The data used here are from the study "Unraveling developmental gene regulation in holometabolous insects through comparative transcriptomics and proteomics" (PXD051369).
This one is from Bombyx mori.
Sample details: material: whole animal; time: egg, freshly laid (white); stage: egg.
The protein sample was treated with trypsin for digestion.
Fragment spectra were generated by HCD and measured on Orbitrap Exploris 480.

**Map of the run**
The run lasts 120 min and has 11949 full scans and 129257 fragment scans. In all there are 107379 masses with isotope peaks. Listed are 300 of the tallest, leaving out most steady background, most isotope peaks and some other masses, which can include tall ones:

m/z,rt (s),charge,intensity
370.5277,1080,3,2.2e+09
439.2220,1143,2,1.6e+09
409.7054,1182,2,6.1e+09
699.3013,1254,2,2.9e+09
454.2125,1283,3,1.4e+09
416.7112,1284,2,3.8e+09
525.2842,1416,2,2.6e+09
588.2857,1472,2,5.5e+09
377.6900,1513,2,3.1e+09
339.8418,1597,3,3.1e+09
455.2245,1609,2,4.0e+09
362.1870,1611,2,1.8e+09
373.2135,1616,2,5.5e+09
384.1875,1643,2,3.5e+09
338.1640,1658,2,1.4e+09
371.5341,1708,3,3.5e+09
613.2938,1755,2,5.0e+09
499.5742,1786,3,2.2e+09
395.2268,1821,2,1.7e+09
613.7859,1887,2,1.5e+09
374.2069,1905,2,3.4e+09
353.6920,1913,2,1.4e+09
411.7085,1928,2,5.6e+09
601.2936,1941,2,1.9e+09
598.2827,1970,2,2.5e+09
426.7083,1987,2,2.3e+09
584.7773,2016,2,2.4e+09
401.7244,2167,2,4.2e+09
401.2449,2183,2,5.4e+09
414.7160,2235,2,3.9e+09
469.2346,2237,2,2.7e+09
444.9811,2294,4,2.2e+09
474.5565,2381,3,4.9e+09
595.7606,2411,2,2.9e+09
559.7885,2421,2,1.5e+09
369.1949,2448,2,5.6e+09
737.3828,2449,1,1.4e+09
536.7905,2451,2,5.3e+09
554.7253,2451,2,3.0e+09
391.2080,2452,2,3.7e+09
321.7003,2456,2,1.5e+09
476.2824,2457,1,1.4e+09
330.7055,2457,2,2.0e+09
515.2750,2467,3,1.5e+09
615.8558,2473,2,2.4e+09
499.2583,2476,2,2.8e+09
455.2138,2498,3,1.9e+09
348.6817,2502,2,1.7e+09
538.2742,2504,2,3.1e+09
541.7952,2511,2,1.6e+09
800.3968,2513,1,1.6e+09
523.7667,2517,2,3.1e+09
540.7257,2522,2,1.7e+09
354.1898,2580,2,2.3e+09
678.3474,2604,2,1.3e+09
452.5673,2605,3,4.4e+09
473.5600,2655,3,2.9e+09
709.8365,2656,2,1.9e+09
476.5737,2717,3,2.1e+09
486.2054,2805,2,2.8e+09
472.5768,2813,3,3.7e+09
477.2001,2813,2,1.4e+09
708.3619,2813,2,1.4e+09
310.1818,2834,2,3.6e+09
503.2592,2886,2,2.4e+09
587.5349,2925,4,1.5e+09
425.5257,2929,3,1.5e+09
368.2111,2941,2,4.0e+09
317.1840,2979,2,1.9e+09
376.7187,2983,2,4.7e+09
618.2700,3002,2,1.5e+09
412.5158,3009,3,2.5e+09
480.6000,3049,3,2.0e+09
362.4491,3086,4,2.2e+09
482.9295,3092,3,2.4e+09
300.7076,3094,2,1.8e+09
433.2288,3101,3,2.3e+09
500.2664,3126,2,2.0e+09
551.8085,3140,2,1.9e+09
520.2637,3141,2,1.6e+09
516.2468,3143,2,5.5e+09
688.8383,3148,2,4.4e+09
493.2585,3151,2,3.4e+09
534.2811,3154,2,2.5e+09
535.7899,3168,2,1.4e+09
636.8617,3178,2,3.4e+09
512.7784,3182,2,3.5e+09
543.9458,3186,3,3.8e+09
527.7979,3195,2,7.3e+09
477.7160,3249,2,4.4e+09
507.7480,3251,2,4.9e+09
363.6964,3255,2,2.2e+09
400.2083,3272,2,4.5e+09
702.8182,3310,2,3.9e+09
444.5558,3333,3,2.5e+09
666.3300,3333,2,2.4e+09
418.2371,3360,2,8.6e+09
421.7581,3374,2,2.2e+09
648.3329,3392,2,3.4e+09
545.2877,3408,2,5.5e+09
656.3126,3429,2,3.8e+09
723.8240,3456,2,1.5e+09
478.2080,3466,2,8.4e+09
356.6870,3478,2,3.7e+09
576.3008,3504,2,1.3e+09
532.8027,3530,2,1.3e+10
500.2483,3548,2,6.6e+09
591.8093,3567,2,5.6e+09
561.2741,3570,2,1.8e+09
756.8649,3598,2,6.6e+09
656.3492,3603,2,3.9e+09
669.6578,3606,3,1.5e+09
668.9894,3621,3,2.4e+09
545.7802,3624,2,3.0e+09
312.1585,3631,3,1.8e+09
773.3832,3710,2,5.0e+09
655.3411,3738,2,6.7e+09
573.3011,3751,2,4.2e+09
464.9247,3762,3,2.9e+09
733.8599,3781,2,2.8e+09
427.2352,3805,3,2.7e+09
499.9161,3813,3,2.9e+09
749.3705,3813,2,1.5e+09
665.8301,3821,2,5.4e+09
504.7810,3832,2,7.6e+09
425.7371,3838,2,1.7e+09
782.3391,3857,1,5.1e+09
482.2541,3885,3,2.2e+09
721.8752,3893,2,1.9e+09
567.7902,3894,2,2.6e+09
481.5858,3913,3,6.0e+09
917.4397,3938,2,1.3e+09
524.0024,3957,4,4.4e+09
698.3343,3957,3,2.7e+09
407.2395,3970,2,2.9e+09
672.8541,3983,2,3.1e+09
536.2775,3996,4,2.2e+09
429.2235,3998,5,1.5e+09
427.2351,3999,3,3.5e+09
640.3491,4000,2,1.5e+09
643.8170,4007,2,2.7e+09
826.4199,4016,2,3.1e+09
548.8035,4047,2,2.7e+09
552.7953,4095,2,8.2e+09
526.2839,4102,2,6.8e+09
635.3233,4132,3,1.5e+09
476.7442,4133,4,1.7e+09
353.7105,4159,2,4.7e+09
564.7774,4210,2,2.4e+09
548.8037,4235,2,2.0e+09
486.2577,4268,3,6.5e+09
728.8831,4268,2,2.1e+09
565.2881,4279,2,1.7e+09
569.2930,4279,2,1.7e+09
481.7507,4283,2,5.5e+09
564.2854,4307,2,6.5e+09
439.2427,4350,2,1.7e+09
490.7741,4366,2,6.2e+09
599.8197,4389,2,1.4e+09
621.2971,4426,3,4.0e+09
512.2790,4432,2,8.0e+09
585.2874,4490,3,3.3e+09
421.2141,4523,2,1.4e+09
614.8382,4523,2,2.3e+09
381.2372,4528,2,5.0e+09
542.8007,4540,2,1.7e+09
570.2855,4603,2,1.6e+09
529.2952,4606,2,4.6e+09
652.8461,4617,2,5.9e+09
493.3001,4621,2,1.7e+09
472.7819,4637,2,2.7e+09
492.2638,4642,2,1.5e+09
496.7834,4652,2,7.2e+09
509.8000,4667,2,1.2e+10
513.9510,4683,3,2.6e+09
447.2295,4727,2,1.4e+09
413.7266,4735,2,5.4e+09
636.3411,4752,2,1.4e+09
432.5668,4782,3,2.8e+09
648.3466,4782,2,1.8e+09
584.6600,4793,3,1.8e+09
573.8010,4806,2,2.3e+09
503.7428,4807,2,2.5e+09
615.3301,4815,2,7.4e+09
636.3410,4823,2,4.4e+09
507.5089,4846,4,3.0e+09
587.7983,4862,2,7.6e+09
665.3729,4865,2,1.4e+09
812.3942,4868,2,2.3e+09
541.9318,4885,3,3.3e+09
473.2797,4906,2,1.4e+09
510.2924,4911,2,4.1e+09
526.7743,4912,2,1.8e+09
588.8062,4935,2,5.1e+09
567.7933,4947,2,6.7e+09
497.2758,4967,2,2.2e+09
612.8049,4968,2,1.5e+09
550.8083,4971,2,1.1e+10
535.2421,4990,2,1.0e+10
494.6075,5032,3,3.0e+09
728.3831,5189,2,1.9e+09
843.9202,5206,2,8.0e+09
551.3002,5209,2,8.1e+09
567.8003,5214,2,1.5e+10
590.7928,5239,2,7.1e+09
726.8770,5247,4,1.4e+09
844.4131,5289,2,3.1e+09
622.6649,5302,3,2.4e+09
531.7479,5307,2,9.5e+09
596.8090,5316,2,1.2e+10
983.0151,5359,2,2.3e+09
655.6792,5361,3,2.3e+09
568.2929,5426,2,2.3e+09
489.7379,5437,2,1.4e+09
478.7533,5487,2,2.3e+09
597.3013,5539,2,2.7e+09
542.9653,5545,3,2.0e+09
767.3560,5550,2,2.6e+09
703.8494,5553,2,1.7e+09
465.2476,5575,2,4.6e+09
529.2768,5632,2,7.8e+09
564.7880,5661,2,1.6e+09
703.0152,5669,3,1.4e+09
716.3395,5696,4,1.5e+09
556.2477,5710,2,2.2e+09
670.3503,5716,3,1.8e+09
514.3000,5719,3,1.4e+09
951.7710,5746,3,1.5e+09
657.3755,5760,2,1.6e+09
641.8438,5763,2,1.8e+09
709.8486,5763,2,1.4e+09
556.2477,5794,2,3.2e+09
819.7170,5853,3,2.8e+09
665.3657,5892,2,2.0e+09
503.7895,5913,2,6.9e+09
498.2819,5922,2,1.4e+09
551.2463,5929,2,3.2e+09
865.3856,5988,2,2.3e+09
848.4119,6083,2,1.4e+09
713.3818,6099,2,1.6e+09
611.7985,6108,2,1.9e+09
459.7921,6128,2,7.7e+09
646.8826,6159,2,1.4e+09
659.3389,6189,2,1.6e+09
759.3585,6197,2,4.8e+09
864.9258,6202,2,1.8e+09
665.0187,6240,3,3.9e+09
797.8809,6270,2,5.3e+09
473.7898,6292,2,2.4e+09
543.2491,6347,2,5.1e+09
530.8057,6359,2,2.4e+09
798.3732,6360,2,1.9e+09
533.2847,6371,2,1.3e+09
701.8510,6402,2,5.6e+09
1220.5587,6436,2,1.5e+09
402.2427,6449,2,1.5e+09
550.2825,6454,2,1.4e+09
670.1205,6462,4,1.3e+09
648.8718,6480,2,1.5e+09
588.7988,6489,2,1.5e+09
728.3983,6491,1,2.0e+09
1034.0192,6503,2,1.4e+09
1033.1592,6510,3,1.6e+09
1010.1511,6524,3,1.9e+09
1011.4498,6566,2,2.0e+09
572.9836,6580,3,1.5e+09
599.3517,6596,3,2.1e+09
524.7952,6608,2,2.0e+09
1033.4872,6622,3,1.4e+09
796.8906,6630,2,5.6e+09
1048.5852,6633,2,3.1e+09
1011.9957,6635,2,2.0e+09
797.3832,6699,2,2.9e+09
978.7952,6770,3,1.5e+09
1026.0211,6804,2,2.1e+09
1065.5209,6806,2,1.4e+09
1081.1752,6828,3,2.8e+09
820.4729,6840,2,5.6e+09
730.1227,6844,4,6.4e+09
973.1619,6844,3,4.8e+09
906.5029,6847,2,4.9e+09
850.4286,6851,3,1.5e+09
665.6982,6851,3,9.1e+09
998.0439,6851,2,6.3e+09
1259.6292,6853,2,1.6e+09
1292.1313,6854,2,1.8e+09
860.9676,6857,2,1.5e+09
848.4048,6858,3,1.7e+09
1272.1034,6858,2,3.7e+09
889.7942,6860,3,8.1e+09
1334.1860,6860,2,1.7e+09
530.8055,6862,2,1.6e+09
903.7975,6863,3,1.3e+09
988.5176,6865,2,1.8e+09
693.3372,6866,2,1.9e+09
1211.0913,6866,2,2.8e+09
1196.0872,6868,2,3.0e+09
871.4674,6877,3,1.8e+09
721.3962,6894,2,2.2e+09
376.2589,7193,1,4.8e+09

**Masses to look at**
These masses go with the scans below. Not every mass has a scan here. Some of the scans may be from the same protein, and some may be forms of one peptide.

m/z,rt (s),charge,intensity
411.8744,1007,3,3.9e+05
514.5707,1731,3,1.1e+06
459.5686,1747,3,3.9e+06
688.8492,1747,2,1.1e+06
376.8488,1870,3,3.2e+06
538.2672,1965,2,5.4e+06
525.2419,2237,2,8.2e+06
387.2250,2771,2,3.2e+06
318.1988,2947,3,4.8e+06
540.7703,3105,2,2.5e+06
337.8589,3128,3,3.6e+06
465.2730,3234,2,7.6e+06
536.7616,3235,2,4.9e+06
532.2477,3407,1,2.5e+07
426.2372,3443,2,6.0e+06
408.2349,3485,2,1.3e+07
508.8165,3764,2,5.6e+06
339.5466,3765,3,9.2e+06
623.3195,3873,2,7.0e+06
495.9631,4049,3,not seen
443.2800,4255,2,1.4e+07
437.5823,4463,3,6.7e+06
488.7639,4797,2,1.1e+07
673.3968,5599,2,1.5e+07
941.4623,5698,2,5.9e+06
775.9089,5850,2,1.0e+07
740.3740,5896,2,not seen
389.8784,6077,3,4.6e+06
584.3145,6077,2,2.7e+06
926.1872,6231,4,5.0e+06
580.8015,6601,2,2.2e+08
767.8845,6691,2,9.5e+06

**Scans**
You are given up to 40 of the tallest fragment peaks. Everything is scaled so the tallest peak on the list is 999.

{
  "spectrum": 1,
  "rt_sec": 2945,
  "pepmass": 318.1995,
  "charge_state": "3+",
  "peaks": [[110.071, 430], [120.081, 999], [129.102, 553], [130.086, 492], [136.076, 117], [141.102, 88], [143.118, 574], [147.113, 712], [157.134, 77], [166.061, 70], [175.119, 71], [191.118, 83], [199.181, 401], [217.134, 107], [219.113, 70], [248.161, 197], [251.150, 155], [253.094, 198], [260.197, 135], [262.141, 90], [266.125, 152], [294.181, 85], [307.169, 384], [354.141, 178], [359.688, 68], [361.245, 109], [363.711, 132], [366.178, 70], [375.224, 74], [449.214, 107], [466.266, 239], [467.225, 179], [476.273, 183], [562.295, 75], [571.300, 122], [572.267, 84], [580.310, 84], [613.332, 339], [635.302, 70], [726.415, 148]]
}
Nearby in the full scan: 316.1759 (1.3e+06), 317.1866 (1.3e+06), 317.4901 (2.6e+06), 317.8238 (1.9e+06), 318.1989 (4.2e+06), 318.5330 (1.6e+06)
Putative IDs:
  IILHDTIK (prob. 0.99)
From: Synaptobrevin homolog YKT6 (101736850, A0A8R2AP62)
Peak identities:
  147.113 y1
  129.102 y1-H2O
  130.086 y1-NH3
  110.071 Imm-H
  199.181 a2
  307.169 y5^2
  613.332 y5
  253.094 internal HD
  476.273 y4
  467.225 internal LHDT
  354.141 internal HDT
  251.150 internal LH
  726.415 y6
  260.197 y2
  363.711 y6^2
  361.245 y3
  366.178 internal LHD

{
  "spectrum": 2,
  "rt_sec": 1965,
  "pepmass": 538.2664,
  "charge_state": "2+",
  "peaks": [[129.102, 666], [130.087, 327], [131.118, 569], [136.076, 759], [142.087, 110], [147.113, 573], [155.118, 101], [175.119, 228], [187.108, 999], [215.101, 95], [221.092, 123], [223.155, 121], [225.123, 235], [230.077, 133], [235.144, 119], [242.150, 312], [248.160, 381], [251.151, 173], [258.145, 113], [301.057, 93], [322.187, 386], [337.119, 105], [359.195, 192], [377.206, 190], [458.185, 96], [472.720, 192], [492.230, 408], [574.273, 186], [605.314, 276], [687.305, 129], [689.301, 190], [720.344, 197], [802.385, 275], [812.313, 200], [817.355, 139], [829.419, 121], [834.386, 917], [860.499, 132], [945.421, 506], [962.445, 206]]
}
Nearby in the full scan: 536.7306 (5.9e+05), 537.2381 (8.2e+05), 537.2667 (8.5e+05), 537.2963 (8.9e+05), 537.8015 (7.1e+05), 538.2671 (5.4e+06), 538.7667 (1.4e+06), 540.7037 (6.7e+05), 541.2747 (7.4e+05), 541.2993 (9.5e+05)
Putative IDs:
  IQNDLDETK (prob. 0.99)
From: Synaptobrevin homolog YKT6 (101736850, A0A8R2AP62)
Peak identities:
  834.386 y7
  129.102 y1-H2O
  147.113 y1
  945.421 y8-NH3
  492.230 y4
  248.160 y2
  130.087 y1-NH3
  242.150 b2
  605.314 y5
  225.123 b2-NH3
  962.445 y8
  720.344 y6
  359.195 y3-H2O
  472.720 y8-H2O^2
  377.206 y3
  817.355 y7-NH3
  230.077 internal ND
  458.185 internal NDLD

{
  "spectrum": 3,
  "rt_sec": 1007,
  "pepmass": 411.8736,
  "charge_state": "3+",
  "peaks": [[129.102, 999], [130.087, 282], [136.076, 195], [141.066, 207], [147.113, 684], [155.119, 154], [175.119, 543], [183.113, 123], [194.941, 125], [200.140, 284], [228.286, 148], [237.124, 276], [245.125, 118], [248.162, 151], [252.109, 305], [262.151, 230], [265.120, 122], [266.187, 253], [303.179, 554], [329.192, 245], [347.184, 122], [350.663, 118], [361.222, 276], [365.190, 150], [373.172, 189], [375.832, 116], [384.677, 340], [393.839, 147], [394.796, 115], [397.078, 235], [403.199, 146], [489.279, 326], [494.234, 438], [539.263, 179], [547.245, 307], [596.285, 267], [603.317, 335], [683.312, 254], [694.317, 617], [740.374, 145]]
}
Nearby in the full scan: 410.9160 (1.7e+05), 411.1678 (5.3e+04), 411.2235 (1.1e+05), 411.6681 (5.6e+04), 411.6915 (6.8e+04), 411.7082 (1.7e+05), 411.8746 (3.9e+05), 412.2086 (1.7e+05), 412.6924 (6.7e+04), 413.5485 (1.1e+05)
Putative IDs:
  HNIEHNQVSR (prob. 0.99)
From: tRNA (guanine(26)-N(2))-dimethyltransferase (A0A8R2GA12)
Peak identities:
  175.119 y1
  494.234 b4
  603.317 y5
  489.279 y4
  252.109 b2
  361.222 y3
  262.151 y2
  373.172 b6^2
  365.190 b3
  740.374 y6
  347.184 b3-H2O
  245.125 y2-NH3

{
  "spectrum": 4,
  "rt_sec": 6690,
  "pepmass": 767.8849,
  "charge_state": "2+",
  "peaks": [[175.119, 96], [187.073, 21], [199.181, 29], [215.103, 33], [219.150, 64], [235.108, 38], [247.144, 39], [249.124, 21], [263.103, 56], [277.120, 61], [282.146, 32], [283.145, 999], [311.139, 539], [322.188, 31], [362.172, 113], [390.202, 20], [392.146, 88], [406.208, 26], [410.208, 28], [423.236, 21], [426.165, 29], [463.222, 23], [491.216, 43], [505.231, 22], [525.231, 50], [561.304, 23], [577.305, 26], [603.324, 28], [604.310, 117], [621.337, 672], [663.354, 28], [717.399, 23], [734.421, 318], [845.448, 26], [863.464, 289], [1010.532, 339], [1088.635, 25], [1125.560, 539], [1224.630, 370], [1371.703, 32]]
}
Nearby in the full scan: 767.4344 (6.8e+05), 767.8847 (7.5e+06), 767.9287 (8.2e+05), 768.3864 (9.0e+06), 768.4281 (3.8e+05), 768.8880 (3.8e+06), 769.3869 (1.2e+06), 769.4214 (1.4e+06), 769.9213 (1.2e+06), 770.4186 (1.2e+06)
Putative IDs:
  YFVDFEIPTTFR (prob. 0.99)
From: CLIC N-terminal domain-containing protein (733121, A0A8R2G721)
Peak identities:
  283.145 a2
  621.337 y5
  311.139 b2
  1125.560 y9
  1224.630 y10
  1010.532 y8
  734.421 y6
  863.464 y7
  604.310 y5-NH3
  362.172 internal FVD
  175.119 y1
  392.146 internal DFE
  219.150 internal FV-CO
  277.120 internal FE
  263.103 internal DF
  525.231 b4
  491.216 internal VDFE
  247.144 internal FV
  235.108 internal DF-CO
  215.103 internal VD
  1371.703 y11
  322.188 y2
  410.208 b3
  603.324 y5-H2O
  406.208 y3-NH3
  845.448 y7-H2O
  717.399 y6-NH3
  505.231 internal DFEI
  249.124 internal TF
  423.236 y3
  390.202 internal FEI

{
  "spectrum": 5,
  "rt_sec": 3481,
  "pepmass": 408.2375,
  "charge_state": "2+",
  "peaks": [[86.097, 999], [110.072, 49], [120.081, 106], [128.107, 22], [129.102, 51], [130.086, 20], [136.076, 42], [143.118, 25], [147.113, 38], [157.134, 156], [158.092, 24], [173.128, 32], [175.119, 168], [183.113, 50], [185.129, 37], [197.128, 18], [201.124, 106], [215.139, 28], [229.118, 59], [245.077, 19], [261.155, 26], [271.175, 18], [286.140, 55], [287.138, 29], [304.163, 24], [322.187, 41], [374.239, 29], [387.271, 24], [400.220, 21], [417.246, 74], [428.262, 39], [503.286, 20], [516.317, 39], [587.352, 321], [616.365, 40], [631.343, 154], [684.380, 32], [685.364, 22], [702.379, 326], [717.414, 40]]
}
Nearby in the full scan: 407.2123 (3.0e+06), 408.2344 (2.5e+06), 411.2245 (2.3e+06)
Putative IDs:
  IDGLLER (prob. 0.90)
From: CLIC N-terminal domain-containing protein (733121, A0A8R2G721)
Peak identities:
  86.097 Imm-L/I
  702.379 y6
  587.352 y5
  175.119 y1
  201.124 a2
  417.246 y3
  229.118 b2
  286.140 b3
  287.138 y2-NH3
  158.092 y1-NH3
  304.163 y2
  400.220 y3-NH3
Looks chimeric with: VTLELGGK, charge 2, m/z 408.75; its peaks: y1 147.113, y3 261.155, y4 374.239, y5 503.286, y6 616.365, y7 717.414

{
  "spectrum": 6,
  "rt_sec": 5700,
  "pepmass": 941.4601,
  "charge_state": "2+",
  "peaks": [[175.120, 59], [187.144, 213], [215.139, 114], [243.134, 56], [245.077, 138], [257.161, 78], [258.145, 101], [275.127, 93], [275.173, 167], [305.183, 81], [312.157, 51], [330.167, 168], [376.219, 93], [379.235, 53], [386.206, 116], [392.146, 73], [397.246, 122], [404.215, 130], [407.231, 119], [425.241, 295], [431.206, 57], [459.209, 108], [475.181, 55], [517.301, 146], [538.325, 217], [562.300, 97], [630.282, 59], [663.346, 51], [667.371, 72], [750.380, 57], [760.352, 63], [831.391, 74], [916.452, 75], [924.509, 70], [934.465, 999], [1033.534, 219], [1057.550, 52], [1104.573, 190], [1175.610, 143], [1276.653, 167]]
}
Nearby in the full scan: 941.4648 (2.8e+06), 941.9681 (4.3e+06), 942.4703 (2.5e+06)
Putative IDs:
  TLDEFTAAVPSSTWATGK (prob. 0.90)
From: Synaptobrevin homolog YKT6 (101736850, A0A8R2AP62)
Peak identities:
  934.465 y9
  1033.534 y10
  187.144 a2
  1104.573 y11
  330.167 b3
  1276.653 y13
  1175.610 y12
  245.077 internal DE
  215.139 b2
  459.209 b4
  562.300 y5
  376.219 y4
  305.183 y3
  916.452 y9-H2O
  831.391 b8-H2O
  392.146 internal DEF
  760.352 b7-H2O
  750.380 y7
  312.157 b3-H2O
  663.346 y6

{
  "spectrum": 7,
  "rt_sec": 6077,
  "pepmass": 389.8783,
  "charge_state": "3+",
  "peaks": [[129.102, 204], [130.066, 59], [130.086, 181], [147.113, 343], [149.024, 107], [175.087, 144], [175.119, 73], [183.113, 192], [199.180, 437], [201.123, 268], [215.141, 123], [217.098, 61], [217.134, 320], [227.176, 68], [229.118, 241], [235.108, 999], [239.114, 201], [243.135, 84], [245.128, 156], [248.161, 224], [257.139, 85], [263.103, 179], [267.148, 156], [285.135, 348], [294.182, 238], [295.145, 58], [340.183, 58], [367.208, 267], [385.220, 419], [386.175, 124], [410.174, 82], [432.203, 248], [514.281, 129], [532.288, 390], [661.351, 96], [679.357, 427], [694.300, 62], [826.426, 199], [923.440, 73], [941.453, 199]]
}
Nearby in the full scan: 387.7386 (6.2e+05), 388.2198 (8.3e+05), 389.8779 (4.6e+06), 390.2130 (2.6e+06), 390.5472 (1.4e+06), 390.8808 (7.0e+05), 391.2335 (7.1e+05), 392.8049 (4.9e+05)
Putative IDs:
  ILDFFFHTK (prob. 0.99)
From: BRISC and BRCA1-A complex member 1 (A0A8R2DMK8)
Peak identities:
  235.108 internal DF-CO
  199.180 a2
  679.357 y5
  385.220 y3
  532.288 y4
  285.135 internal FH
  147.113 y1
  201.123 internal LD-CO
  367.208 y3-H2O
  432.203 internal FFH
  229.118 internal LD
  248.161 y2
  129.102 y1-H2O
  239.114 internal HT
  826.426 y6
  941.453 y7
  130.086 y1-NH3
  263.103 internal DF
  267.148 internal FF-CO
  514.281 y4-H2O
  661.351 y5-H2O
  257.139 internal FH-CO
  410.174 internal DFF
  923.440 y7-H2O
  227.176 b2
  295.145 internal FF
  340.183 y5^2

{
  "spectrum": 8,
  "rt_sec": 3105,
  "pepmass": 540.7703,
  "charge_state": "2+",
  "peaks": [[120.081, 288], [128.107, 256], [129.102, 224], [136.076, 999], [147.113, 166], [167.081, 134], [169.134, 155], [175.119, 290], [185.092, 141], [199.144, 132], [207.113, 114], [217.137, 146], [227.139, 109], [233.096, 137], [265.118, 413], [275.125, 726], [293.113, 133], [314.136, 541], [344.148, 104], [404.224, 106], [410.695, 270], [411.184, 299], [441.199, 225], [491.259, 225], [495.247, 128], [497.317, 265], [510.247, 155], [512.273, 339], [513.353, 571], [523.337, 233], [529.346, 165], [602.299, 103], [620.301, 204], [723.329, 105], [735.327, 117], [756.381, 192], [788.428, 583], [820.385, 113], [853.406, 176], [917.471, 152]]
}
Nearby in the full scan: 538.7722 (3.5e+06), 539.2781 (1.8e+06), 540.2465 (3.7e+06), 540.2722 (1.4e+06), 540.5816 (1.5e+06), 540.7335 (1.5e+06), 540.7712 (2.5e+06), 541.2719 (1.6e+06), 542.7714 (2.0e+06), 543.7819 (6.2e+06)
Putative IDs:
  YESGDILQR (prob. 0.99)
From: Mitochondrial single-stranded DNA-binding protein (732919, Q1HQ48)
Peak identities:
  136.076 Imm-Y
  788.428 y7
  265.118 a2
  175.119 y1
  529.346 y4
  917.471 y8
  293.113 b2

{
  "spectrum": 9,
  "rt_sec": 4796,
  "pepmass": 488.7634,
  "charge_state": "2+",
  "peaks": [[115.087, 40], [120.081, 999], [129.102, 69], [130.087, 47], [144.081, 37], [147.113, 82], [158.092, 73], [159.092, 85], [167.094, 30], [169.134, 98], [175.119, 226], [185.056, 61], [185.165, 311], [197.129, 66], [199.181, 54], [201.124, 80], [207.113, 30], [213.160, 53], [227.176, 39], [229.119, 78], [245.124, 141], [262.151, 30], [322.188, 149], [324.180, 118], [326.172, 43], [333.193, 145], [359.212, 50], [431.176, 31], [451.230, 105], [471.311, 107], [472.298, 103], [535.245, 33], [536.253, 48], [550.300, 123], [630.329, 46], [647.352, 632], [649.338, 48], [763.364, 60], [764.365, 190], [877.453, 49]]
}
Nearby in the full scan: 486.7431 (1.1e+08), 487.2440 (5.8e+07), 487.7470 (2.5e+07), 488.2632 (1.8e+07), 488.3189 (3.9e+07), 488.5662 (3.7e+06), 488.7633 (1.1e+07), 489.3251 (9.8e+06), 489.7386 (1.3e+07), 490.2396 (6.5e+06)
Putative IDs:
  VIDISDWK at M+1 (prob. 0.70)
From: Aldo-keto reductase AKR2E4 (akr2e, H9JTG9), if the peptide is right
Peak identities:
  185.165 a2
  764.365 y6 iso1
  333.193 y2
  159.092 Imm-W
  147.113 y1
  129.102 y1-H2O
  763.364 y6
  213.160 b2
  536.253 y4 iso1
  130.087 y1-NH3
  630.329 y5-H2O
  535.245 y4

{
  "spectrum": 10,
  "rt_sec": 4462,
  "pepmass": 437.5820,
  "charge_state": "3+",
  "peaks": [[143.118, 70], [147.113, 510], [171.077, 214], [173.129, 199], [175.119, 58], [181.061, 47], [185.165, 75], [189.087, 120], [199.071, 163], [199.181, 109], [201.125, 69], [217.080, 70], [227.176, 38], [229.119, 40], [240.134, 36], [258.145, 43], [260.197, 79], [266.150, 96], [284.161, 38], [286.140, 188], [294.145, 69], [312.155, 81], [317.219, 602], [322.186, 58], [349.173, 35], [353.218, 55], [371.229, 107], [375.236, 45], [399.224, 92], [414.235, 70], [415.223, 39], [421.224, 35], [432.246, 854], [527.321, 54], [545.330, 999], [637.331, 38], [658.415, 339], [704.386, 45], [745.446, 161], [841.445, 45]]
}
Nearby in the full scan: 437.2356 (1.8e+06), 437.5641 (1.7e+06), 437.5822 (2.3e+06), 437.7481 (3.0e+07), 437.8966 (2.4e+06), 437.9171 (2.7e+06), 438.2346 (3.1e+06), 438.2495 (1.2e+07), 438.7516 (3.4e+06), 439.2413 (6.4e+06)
Putative IDs:
  VLGSIHEILSDK (prob. 0.90)
From: DnaJ-10 (100302622, H6VTQ0)
Peak identities:
  147.113 y1
  185.165 a2
  841.445 y7
  704.386 y6
  349.173 y3
  421.224 y7^2

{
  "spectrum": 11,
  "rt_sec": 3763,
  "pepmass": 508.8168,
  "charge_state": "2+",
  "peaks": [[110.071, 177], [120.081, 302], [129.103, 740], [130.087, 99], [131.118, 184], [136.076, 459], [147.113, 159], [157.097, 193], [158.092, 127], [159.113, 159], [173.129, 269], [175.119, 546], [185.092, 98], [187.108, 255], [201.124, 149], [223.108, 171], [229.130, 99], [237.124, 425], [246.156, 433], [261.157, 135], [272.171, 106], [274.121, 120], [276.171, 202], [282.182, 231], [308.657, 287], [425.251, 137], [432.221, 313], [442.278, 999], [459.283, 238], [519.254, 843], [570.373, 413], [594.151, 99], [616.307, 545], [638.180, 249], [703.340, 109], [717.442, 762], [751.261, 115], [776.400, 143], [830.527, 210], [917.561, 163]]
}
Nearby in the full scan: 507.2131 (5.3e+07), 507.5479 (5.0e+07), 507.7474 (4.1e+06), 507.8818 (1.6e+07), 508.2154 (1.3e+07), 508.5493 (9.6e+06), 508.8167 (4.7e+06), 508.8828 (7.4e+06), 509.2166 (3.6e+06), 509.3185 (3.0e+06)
Putative IDs:
  VSIFKPGLR (prob. 0.99)
From: Mitochondrial single-stranded DNA-binding protein (732919, Q1HQ48)
Peak identities:
  442.278 y4
  717.442 y6
  175.119 y1
  570.373 y5
  120.081 Imm-F
  187.108 b2
  459.283 y8^2
  282.182 b3-H2O
  830.527 y7
  917.561 y8
  159.113 a2
  425.251 y4-NH3
  158.092 y1-NH3

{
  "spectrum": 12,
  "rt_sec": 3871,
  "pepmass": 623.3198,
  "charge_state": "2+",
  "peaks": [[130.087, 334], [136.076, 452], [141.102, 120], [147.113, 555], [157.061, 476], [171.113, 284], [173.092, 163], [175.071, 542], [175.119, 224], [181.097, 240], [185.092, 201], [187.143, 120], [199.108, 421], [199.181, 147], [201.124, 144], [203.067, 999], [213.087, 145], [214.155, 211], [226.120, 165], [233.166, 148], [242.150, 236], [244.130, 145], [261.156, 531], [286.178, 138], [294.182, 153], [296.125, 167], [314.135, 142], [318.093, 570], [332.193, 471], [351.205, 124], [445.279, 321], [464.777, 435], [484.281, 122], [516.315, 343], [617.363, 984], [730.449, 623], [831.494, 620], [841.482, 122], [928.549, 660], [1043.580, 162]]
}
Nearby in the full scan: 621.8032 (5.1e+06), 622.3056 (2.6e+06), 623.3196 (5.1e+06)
Putative IDs:
  SDDPTLTALANK (prob. 0.99)
From: Aldo-keto reductase AKR2E4 (akr2e, H9JTG9)
Peak identities:
  203.067 b2
  617.363 y6
  928.549 y9
  730.449 y7
  831.494 y8
  318.093 b3
  147.113 y1
  175.071 a2
  261.156 y2
  332.193 y3
  464.777 y9^2
  199.108 internal PT
  516.315 y5
  130.087 y1-NH3
  445.279 y4
  171.113 internal PT-CO
  181.097 internal PT-H2O
  185.092 internal DP-CO
  296.125 internal DPT-H2O
  173.092 internal TA
  1043.580 y10
  213.087 internal DP
  244.130 y2-NH3
  314.135 internal DPT
  286.178 internal LTA
  484.281 internal PTLTA

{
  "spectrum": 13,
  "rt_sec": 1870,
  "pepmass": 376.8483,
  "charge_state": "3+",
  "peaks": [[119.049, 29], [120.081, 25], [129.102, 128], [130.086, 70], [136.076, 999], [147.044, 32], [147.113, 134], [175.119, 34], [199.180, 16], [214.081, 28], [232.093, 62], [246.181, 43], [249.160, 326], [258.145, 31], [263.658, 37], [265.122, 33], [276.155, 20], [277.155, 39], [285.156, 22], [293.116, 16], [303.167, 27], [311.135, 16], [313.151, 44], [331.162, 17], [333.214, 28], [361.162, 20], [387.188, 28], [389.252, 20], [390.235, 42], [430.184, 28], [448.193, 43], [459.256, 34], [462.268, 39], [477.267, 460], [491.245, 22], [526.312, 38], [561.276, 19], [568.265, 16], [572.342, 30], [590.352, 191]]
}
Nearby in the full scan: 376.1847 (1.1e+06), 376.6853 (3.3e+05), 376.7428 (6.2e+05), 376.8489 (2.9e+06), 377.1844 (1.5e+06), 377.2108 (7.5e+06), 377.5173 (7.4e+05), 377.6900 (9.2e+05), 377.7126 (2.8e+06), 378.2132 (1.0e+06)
Putative IDs: no reliable match

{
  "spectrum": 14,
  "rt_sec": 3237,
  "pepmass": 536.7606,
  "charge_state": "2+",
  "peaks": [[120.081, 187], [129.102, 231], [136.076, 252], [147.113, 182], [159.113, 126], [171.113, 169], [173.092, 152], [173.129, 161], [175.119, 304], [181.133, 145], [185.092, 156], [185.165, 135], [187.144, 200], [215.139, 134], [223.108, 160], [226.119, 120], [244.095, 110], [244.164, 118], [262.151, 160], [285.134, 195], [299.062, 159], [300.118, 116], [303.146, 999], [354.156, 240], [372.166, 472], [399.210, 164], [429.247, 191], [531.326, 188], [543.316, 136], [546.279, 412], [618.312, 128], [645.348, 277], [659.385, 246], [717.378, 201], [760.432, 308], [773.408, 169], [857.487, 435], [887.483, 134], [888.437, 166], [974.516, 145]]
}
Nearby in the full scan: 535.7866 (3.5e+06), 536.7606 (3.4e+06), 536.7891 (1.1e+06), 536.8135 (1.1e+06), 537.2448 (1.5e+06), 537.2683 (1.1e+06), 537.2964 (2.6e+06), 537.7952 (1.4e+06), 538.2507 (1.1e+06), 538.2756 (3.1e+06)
Putative IDs:
  (+42.01)-AADQVFHSR (prob. 0.99)
From: Glycine N-methyltransferase (101738705, A0A8R2M244)
Peak identities:
  372.166 internal FHS
  546.279 y4
  175.119 y1
  645.348 y5
  354.156 internal FHS-H2O
  120.081 Imm-F
  773.408 y6
  888.437 y7
  399.210 y3
  262.151 y2
  185.092 b2
  300.118 b3

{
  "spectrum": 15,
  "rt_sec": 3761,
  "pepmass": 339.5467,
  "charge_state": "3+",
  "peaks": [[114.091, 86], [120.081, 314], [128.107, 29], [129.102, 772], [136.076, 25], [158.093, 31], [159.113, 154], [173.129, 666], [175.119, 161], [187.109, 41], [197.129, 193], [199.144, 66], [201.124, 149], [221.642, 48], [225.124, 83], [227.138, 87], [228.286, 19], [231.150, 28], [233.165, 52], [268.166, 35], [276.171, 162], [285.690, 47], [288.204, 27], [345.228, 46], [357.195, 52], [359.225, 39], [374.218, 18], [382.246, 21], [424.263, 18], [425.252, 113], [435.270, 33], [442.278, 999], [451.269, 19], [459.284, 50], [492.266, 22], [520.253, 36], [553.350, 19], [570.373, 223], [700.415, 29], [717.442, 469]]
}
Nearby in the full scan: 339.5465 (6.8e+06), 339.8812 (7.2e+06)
The same neutral mass as scan 11, at another charge and at about the same time. Shared peaks include scan 11's b2, y1, y4, y5, y6 and y8^2.
Putative IDs:
  VSIFKPGLR (prob. 0.99)
From: Mitochondrial single-stranded DNA-binding protein (732919, Q1HQ48)
Peak identities:
  442.278 y4
  173.129 internal SI-CO
  717.442 y6
  120.081 Imm-F
  570.373 y5
  276.171 internal FK
  175.119 y1
  159.113 a2
  201.124 internal SI
  425.252 y4-NH3
  459.284 y8^2
  221.642 y4^2
  285.690 y5^2
  345.228 y3
  187.109 b2
  359.225 y6^2
  268.166 internal PGL
  158.093 y1-NH3
  700.415 y6-NH3
  288.204 y2
  553.350 y5-NH3

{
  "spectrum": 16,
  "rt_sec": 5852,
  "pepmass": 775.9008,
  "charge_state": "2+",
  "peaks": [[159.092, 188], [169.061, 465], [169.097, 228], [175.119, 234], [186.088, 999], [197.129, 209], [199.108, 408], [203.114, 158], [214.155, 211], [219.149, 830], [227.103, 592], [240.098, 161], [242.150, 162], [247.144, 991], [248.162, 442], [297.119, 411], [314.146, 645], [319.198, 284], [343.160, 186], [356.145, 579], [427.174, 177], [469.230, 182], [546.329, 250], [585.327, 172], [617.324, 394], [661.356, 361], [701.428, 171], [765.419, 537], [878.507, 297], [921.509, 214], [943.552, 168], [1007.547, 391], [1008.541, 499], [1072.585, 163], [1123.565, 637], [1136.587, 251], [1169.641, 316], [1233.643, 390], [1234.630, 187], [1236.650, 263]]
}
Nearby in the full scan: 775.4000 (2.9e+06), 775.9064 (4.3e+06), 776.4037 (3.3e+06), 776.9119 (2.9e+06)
Putative IDs:
  GQQLDSFIDNLATK at M+1 (prob. 0.99)
From: DnaJ-10 (100302622, H6VTQ0)
Peak identities:
  186.088 b2
  314.146 b3
  1123.565 y10
  1008.541 y9
  169.061 b2-NH3
  248.162 y2
  297.119 b3-NH3
  661.356 y6
  319.198 y3
  1236.650 y11
  546.329 y5
  921.509 y8
  343.160 internal IDN

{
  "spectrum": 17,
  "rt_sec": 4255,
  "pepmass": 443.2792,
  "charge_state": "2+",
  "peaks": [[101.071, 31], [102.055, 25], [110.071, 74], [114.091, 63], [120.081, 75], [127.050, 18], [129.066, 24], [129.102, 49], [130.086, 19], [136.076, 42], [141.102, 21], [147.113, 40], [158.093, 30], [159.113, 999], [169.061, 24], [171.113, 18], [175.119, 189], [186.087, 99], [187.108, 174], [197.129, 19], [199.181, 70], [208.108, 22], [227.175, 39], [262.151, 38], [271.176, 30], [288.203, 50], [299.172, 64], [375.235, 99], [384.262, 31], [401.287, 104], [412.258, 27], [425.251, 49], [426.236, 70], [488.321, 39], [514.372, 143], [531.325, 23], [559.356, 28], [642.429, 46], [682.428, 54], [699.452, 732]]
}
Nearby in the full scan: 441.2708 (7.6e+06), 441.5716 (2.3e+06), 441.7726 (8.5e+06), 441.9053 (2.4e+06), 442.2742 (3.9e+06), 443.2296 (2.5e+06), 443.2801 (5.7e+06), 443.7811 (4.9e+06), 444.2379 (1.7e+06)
Putative IDs:
  SVGQILLR (prob. 0.99)
From: Aldo-keto reductase AKR2E4 (akr2e, H9JTG9)
Peak identities:
  159.113 a2
  699.452 y6
  175.119 y1
  187.108 b2
  514.372 y4
  401.287 y3
  186.087 internal GQ
  199.181 internal IL-CO
  299.172 internal GQI
  682.428 y6-NH3
  288.203 y2
  642.429 y5
  227.175 internal IL
  101.071 Imm-Q
  384.262 y3-NH3
  158.093 y1-NH3
  271.176 y2-NH3
  412.258 internal GQIL

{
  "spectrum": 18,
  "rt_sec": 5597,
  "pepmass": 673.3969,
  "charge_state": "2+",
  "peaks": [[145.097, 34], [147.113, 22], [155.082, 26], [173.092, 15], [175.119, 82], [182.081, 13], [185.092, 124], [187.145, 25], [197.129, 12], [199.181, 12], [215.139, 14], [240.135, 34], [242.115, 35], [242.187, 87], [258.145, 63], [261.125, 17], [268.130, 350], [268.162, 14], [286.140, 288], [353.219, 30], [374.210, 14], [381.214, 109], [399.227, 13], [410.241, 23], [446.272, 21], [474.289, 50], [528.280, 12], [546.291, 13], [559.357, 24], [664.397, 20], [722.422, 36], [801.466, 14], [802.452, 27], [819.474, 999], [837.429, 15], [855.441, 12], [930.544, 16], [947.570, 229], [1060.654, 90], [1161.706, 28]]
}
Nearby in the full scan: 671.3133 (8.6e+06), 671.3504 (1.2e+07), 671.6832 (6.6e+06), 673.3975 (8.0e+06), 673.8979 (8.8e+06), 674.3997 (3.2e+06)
Putative IDs:
  (+42.01)-AATLKPYLTAVR (prob. 0.99)
From: Actin-related protein 2/3 complex subunit 4 (Q1HPT2)
Peak identities:
  819.474 y7
  268.130 b3-H2O
  286.140 b3
  947.570 y8
  185.092 b2
  381.214 b4-H2O
  1060.654 y9
  242.187 internal LK
  175.119 y1
  258.145 a3
  474.289 y8^2
  722.422 y6
  145.097 internal AT-CO
  1161.706 y10
  802.452 y7-NH3
  155.082 internal AT-H2O
  187.145 internal TL-CO
  559.357 y5
  410.241 y7^2
  446.272 y4
  664.397 prec-H2O^2
  261.125 internal PY
  930.544 y8-NH3
  173.092 internal AT
  801.466 y7-H2O
  374.210 internal PYL
  215.139 internal TL
  546.291 internal PYLTA
  399.227 b4
  197.129 internal TL-H2O

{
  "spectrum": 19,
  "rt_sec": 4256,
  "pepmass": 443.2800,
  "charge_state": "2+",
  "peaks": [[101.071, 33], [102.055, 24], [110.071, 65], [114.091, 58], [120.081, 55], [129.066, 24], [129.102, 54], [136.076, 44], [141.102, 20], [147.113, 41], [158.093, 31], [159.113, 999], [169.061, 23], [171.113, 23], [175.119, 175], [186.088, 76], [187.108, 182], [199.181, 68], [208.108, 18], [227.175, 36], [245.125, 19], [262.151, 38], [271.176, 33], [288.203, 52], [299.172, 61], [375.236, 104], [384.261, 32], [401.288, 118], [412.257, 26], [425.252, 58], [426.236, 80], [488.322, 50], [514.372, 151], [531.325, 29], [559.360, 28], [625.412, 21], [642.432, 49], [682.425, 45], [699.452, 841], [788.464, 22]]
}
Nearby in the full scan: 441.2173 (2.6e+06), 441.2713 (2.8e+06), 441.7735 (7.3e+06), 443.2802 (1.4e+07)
The same precursor as scan 17 and at about the same time. The peaks in common include scan 17's b2, y1, y2, y3, y4, y5 and y6.
Putative IDs:
  SVGQILLR (prob. 0.99)
From: Aldo-keto reductase AKR2E4 (akr2e, H9JTG9)
Peak identities:
  159.113 a2
  699.452 y6
  187.108 b2
  175.119 y1
  514.372 y4
  401.288 y3
  186.088 internal GQ
  199.181 internal IL-CO
  299.172 internal GQI
  288.203 y2
  642.432 y5
  682.425 y6-NH3
  227.175 internal IL
  101.071 Imm-Q
  271.176 y2-NH3
  384.261 y3-NH3
  158.093 y1-NH3
  412.257 internal GQIL

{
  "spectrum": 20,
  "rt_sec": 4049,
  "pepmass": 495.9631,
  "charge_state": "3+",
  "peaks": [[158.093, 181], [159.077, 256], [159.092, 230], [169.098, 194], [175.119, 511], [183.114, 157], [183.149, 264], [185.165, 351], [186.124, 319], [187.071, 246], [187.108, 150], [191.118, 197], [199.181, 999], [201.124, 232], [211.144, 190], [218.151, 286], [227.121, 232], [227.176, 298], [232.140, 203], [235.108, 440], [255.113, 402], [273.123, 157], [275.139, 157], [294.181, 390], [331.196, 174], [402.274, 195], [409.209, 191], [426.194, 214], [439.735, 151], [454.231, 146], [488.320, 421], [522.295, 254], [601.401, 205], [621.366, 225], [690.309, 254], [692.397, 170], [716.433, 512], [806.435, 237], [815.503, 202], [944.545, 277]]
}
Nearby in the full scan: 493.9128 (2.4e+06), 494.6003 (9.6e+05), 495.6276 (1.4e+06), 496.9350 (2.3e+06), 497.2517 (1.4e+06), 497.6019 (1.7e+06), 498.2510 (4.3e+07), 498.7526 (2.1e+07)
Putative IDs: unknown

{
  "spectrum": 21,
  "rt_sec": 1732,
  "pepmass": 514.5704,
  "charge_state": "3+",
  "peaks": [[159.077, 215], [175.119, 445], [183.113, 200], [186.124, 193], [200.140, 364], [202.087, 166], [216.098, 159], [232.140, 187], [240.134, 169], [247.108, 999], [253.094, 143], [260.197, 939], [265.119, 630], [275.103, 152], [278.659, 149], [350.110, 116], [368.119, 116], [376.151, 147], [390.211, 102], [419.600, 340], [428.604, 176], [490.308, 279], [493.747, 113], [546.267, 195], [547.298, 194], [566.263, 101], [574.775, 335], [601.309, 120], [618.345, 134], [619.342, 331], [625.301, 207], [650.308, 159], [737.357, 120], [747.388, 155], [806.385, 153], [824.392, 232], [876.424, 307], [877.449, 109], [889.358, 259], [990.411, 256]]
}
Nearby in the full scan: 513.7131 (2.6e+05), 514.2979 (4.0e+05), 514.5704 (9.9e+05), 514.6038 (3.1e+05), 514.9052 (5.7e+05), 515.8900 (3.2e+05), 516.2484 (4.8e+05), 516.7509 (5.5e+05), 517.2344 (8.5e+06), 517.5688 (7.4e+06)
Putative IDs:
  EYTGSQEEKDDLK (prob. 0.99)
From: DnaJ-10 (100302622, H6VTQ0)
Peak identities:
  260.197 y2
  265.119 a2
  574.775 y10^2
  876.424 y7
  625.301 y11^2
  546.267 y9^2
  747.388 y6
  275.103 b2-H2O
  376.151 b3-H2O
  618.345 y5
  493.747 y8-H2O^2
  566.263 y10-NH3^2

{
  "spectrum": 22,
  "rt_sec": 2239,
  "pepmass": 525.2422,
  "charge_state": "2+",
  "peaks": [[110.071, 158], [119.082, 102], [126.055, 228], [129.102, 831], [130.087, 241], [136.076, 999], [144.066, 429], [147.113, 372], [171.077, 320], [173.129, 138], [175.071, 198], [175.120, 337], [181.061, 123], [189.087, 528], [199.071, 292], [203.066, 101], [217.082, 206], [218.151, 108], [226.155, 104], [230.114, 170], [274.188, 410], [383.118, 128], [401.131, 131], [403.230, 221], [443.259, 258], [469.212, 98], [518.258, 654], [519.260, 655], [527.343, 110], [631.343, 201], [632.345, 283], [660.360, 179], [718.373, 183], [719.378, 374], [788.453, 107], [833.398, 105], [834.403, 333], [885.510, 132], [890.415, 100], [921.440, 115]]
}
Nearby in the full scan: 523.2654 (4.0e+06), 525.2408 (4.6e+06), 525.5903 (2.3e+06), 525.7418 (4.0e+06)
Putative IDs:
  ESDSIDEVR (prob. 0.99)
From: Aldo-keto reductase AKR2E4 (akr2e, H9JTG9)
Peak identities:
  518.258 y4
  189.087 a2
  274.188 y2
  175.120 y1
  199.071 b2-H2O
  403.230 y3
  217.082 b2
  631.343 y5
  718.373 y6
  401.131 b4-H2O
  833.398 y7

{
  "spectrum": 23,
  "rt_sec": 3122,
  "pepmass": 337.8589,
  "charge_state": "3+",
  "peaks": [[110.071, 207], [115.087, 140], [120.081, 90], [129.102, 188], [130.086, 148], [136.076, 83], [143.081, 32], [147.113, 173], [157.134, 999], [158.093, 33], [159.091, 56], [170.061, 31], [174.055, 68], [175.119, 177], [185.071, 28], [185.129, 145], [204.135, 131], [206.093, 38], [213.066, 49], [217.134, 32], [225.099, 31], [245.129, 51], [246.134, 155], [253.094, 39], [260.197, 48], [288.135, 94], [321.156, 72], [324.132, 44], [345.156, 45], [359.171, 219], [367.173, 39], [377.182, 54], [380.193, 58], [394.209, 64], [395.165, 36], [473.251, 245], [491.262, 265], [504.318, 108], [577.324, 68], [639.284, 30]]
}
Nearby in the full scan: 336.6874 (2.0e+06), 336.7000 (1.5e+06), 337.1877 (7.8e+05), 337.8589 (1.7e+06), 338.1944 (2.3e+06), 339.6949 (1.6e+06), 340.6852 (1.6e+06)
Putative IDs:
  ALH(+57.02)EPFLK (prob. 0.55)
  (+57.02)-ALHEPFLK (prob. 0.10)
  ALHE(+57.02)PFLK (prob. 0.05)
From: DNA excision repair protein ERCC-1 (A0A8R1WK83), if the peptide is right
Peak identities (first sequence):
  157.134 a2
  110.071 Imm-H
  129.102 y1-H2O
  147.113 y1
  130.086 y1-NH3
  185.129 b2
  204.135 y3^2
  504.318 y4
  120.081 Imm-F
  245.129 internal PF
  260.197 y2
  324.132 internal H(+57.02)E
  217.134 internal PF-CO

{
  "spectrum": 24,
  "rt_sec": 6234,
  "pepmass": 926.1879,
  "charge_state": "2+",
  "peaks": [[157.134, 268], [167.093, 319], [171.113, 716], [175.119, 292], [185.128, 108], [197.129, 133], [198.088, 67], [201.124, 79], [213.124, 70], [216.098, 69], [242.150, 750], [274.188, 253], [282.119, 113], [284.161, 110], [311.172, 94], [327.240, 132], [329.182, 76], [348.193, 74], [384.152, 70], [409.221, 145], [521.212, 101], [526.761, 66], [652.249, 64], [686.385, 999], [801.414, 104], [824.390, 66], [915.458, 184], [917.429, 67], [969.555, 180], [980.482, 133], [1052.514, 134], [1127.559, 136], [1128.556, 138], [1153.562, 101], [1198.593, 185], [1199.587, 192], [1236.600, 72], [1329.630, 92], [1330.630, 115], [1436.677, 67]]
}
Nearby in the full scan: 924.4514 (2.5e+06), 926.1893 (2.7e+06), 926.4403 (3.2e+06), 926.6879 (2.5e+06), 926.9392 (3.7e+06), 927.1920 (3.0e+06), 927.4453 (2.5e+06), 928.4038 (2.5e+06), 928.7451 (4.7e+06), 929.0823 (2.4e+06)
Putative IDs: no confident match

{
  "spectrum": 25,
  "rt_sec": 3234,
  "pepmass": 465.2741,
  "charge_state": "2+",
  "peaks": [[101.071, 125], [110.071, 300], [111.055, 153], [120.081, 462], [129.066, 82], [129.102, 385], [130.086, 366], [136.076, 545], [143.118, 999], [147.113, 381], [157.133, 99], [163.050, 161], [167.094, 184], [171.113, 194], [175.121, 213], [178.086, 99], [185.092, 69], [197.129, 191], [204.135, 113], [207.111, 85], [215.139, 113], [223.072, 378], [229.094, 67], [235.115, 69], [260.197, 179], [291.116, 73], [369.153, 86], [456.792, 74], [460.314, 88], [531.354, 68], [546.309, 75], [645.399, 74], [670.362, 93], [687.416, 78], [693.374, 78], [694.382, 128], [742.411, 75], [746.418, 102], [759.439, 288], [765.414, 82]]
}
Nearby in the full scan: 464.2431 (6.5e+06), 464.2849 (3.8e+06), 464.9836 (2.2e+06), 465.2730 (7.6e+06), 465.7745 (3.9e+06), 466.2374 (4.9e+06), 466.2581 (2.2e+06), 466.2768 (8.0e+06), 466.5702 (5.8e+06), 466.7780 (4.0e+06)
Putative IDs:
  GINNASILK (prob. 0.99)
From: Synaptobrevin homolog YKT6 (101736850, A0A8R2AP62)
Peak identities:
  143.118 a2
  129.102 y1-H2O
  147.113 y1
  130.086 y1-NH3
  759.439 y7
  171.113 b2
  260.197 y2
  670.362 b7
  460.314 y4
  742.411 y7-NH3
  645.399 y6
  531.354 y5

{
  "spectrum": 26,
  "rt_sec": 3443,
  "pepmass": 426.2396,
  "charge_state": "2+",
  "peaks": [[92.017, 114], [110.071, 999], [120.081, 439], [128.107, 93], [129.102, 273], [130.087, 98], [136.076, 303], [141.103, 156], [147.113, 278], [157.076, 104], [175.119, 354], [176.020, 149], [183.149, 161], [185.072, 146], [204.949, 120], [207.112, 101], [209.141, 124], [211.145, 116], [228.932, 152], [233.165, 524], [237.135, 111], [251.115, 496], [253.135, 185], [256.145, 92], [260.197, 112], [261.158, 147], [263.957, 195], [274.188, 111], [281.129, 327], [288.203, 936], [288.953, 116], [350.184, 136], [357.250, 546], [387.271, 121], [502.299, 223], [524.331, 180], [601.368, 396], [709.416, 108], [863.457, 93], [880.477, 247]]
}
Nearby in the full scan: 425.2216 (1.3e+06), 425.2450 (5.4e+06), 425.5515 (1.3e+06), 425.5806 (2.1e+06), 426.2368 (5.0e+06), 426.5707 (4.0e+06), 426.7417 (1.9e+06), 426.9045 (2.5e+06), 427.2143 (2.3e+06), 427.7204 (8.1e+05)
Putative IDs:
  (+42.01)-AHVVDLR (prob. 0.98)
From: Aromatic amino acid beta-eliminating lyase/threonine aldolase domain-containing protein (A0A8R2AQI7)
Peak identities:
  110.071 Imm-H
  288.203 y2
  251.115 b2
  601.368 y5
  175.119 y1
  502.299 y4
  350.184 b3
Looks chimeric with: LWVGNGQHIVR, charge 3, m/z 426.91; its peaks: y2 274.188, y3 387.271, y4 524.331, y6 709.416, y8 880.477

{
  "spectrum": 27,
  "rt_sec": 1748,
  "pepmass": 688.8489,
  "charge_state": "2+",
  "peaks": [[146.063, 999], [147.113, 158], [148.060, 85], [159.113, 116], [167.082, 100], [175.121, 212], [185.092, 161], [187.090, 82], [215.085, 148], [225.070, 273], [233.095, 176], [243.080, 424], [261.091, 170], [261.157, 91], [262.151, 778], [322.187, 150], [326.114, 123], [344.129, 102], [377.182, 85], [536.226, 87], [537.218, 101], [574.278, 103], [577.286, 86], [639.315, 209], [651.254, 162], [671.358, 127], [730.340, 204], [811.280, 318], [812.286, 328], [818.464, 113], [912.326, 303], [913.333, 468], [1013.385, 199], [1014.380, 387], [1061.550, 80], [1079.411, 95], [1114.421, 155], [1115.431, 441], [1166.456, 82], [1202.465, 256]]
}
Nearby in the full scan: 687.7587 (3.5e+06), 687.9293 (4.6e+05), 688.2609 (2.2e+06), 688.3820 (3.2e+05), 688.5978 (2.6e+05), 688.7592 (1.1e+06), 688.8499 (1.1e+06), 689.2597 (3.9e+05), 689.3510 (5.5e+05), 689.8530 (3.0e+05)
Putative IDs:
  VSEDQKLEATEK (prob. 0.90)
From: DnaJ-10 (100302622, H6VTQ0)
Peak identities:
  639.315 y11^2
  147.113 y1
  159.113 a2
  818.464 y7
  577.286 y5
  1061.550 y9

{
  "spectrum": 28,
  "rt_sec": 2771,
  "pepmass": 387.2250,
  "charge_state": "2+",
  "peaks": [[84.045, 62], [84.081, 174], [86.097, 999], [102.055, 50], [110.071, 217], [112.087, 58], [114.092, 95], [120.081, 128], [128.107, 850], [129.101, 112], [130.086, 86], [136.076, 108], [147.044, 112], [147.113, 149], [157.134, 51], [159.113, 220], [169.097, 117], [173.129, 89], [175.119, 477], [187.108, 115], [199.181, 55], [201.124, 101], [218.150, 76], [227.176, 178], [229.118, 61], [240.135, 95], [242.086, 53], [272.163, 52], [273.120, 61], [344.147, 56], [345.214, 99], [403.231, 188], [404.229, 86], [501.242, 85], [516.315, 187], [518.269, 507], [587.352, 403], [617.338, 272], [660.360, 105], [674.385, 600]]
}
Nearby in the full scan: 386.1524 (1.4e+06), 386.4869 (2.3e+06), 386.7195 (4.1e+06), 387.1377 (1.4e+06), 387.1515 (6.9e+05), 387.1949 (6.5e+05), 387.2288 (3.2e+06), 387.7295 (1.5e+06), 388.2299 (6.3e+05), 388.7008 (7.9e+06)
Putative IDs:
  LDDLVAK (prob. 0.90)
  IDDIVAK (prob. 0.10)
From: Synaptobrevin homolog YKT6 (101736850, A0A8R2AP62)
Peak identities (first sequence):
  86.097 Imm-L/I
  84.081 Imm-K-NH3
  147.113 y1
  129.101 y1-H2O
  660.360 y6
  201.124 a2
  130.086 y1-NH3
  218.150 y2
  229.118 b2
  344.147 b3

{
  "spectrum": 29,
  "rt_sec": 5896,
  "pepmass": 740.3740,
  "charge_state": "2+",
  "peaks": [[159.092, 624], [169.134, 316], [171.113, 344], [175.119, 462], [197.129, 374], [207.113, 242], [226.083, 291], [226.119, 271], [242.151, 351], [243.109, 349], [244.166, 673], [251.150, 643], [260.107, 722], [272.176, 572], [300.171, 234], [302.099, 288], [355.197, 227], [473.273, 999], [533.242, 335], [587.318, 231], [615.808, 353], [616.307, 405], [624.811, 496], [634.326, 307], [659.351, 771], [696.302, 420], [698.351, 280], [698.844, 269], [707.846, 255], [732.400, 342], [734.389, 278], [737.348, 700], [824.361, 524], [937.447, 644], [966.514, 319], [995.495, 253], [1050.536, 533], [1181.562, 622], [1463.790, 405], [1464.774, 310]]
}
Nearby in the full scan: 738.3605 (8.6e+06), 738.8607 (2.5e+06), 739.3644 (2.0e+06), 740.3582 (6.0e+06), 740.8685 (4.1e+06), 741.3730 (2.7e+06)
Putative IDs:
  GIMQLIQYC(+57.02)EPK (prob. 0.99)
From: Integrator complex subunit 11 (101735470, A0A8R2ARK3)
Peak identities:
  244.166 y2
  937.447 y7
  1050.536 y8
  824.361 y6
  696.302 y5
  171.113 b2
  533.242 y4
  355.197 y3-H2O
Looks chimeric with: LWGENFFNPQTK, charge 2, m/z 740.87; its peaks: b2 300.171, y4 473.273, y5 587.318, y6 734.389, y8 995.495, y10 1181.562

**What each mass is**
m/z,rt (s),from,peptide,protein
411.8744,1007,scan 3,HNIEHNQVSR,tRNA (guanine(26)-N(2))-dimethyltransferase (A0A8R2GA12)
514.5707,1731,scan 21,EYTGSQEEKDDLK,DnaJ-10 (H6VTQ0)
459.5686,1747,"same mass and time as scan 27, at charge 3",VSEDQKLEATEK,DnaJ-10 (H6VTQ0)
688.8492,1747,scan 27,VSEDQKLEATEK,DnaJ-10 (H6VTQ0)
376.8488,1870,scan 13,not assigned,-
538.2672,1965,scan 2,IQNDLDETK,Synaptobrevin homolog YKT6 (A0A8R2AP62)
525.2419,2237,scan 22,ESDSIDEVR,akr2e
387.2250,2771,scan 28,LDDLVAK,Synaptobrevin homolog YKT6 (A0A8R2AP62)
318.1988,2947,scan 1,IILHDTIK,Synaptobrevin homolog YKT6 (A0A8R2AP62)
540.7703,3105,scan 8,YESGDILQR,Mitochondrial single-stranded DNA-binding protein (Q1HQ48)
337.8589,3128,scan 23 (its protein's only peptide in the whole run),ALH(+57.02)EPFLK (uncertain),"DNA excision repair protein ERCC-1 (A0A8R1WK83), if the peptide is right (rests on one peptide)"
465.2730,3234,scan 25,GINNASILK,Synaptobrevin homolog YKT6 (A0A8R2AP62)
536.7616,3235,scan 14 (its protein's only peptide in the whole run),(+42.01)-AADQVFHSR,Glycine N-methyltransferase (A0A8R2M244) (rests on one peptide)
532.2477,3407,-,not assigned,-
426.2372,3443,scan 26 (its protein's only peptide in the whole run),(+42.01)-AHVVDLR,Aromatic amino acid beta-eliminating lyase/threonine aldolase domain-containing protein (A0A8R2AQI7) (rests on one peptide)
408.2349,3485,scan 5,IDGLLER,CLIC N-terminal domain-containing protein (A0A8R2G721)
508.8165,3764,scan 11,VSIFKPGLR,Mitochondrial single-stranded DNA-binding protein (Q1HQ48)
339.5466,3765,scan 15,VSIFKPGLR,Mitochondrial single-stranded DNA-binding protein (Q1HQ48)
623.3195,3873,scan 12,SDDPTLTALANK,akr2e
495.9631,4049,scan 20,not assigned,-
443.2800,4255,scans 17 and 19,SVGQILLR,akr2e
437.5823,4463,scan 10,VLGSIHEILSDK,DnaJ-10 (H6VTQ0)
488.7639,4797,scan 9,VIDISDWK at M+1 (uncertain),"akr2e, if the peptide is right"
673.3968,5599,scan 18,(+42.01)-AATLKPYLTAVR,Actin-related protein 2/3 complex subunit 4 (Q1HPT2)
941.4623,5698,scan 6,TLDEFTAAVPSSTWATGK,Synaptobrevin homolog YKT6 (A0A8R2AP62)
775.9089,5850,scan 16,GQQLDSFIDNLATK at M+1,DnaJ-10 (H6VTQ0)
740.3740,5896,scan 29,GIMQLIQYC(+57.02)EPK,Integrator complex subunit 11 (A0A8R2ARK3)
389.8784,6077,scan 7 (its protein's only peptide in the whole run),ILDFFFHTK,BRISC and BRCA1-A complex member 1 (A0A8R2DMK8) (rests on one peptide)
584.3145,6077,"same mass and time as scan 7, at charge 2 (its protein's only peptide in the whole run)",ILDFFFHTK,BRISC and BRCA1-A complex member 1 (A0A8R2DMK8) (rests on one peptide)
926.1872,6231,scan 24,not assigned,-
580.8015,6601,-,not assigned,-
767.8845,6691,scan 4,YFVDFEIPTTFR,CLIC N-terminal domain-containing protein (A0A8R2G721)

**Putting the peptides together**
- Scans 1, 2, 6, 25 and 28: 5 peptides of Synaptobrevin homolog YKT6 (101736850, A0A8R2AP62). These scans cover residues 13-21, 98-115, 143-159 and 168-174 of its 198 residues.
- Scans 4 and 5: 2 peptides of CLIC N-terminal domain-containing protein (733121, A0A8R2G721). These scans cover residues 149-155 and 186-197 of its 282 residues.
- Scans 8, 11 and 15: 2 peptides of Mitochondrial single-stranded DNA-binding protein (732919, Q1HQ48). These scans cover residues 72-80 and 86-94 of its 148 residues.
- Scans 10, 16, 21 and 27: 4 peptides of DnaJ-10 (100302622, H6VTQ0). These scans cover residues 47-58, 61-72, 119-131 and 228-241 of its 269 residues.
- Scans 12, 17, 19 and 22: 3 peptides of Aldo-keto reductase AKR2E4 (akr2e, H9JTG9). These scans cover residues 30-38, 225-236 and 240-247 of its 308 residues. Scan 9 may belong here too.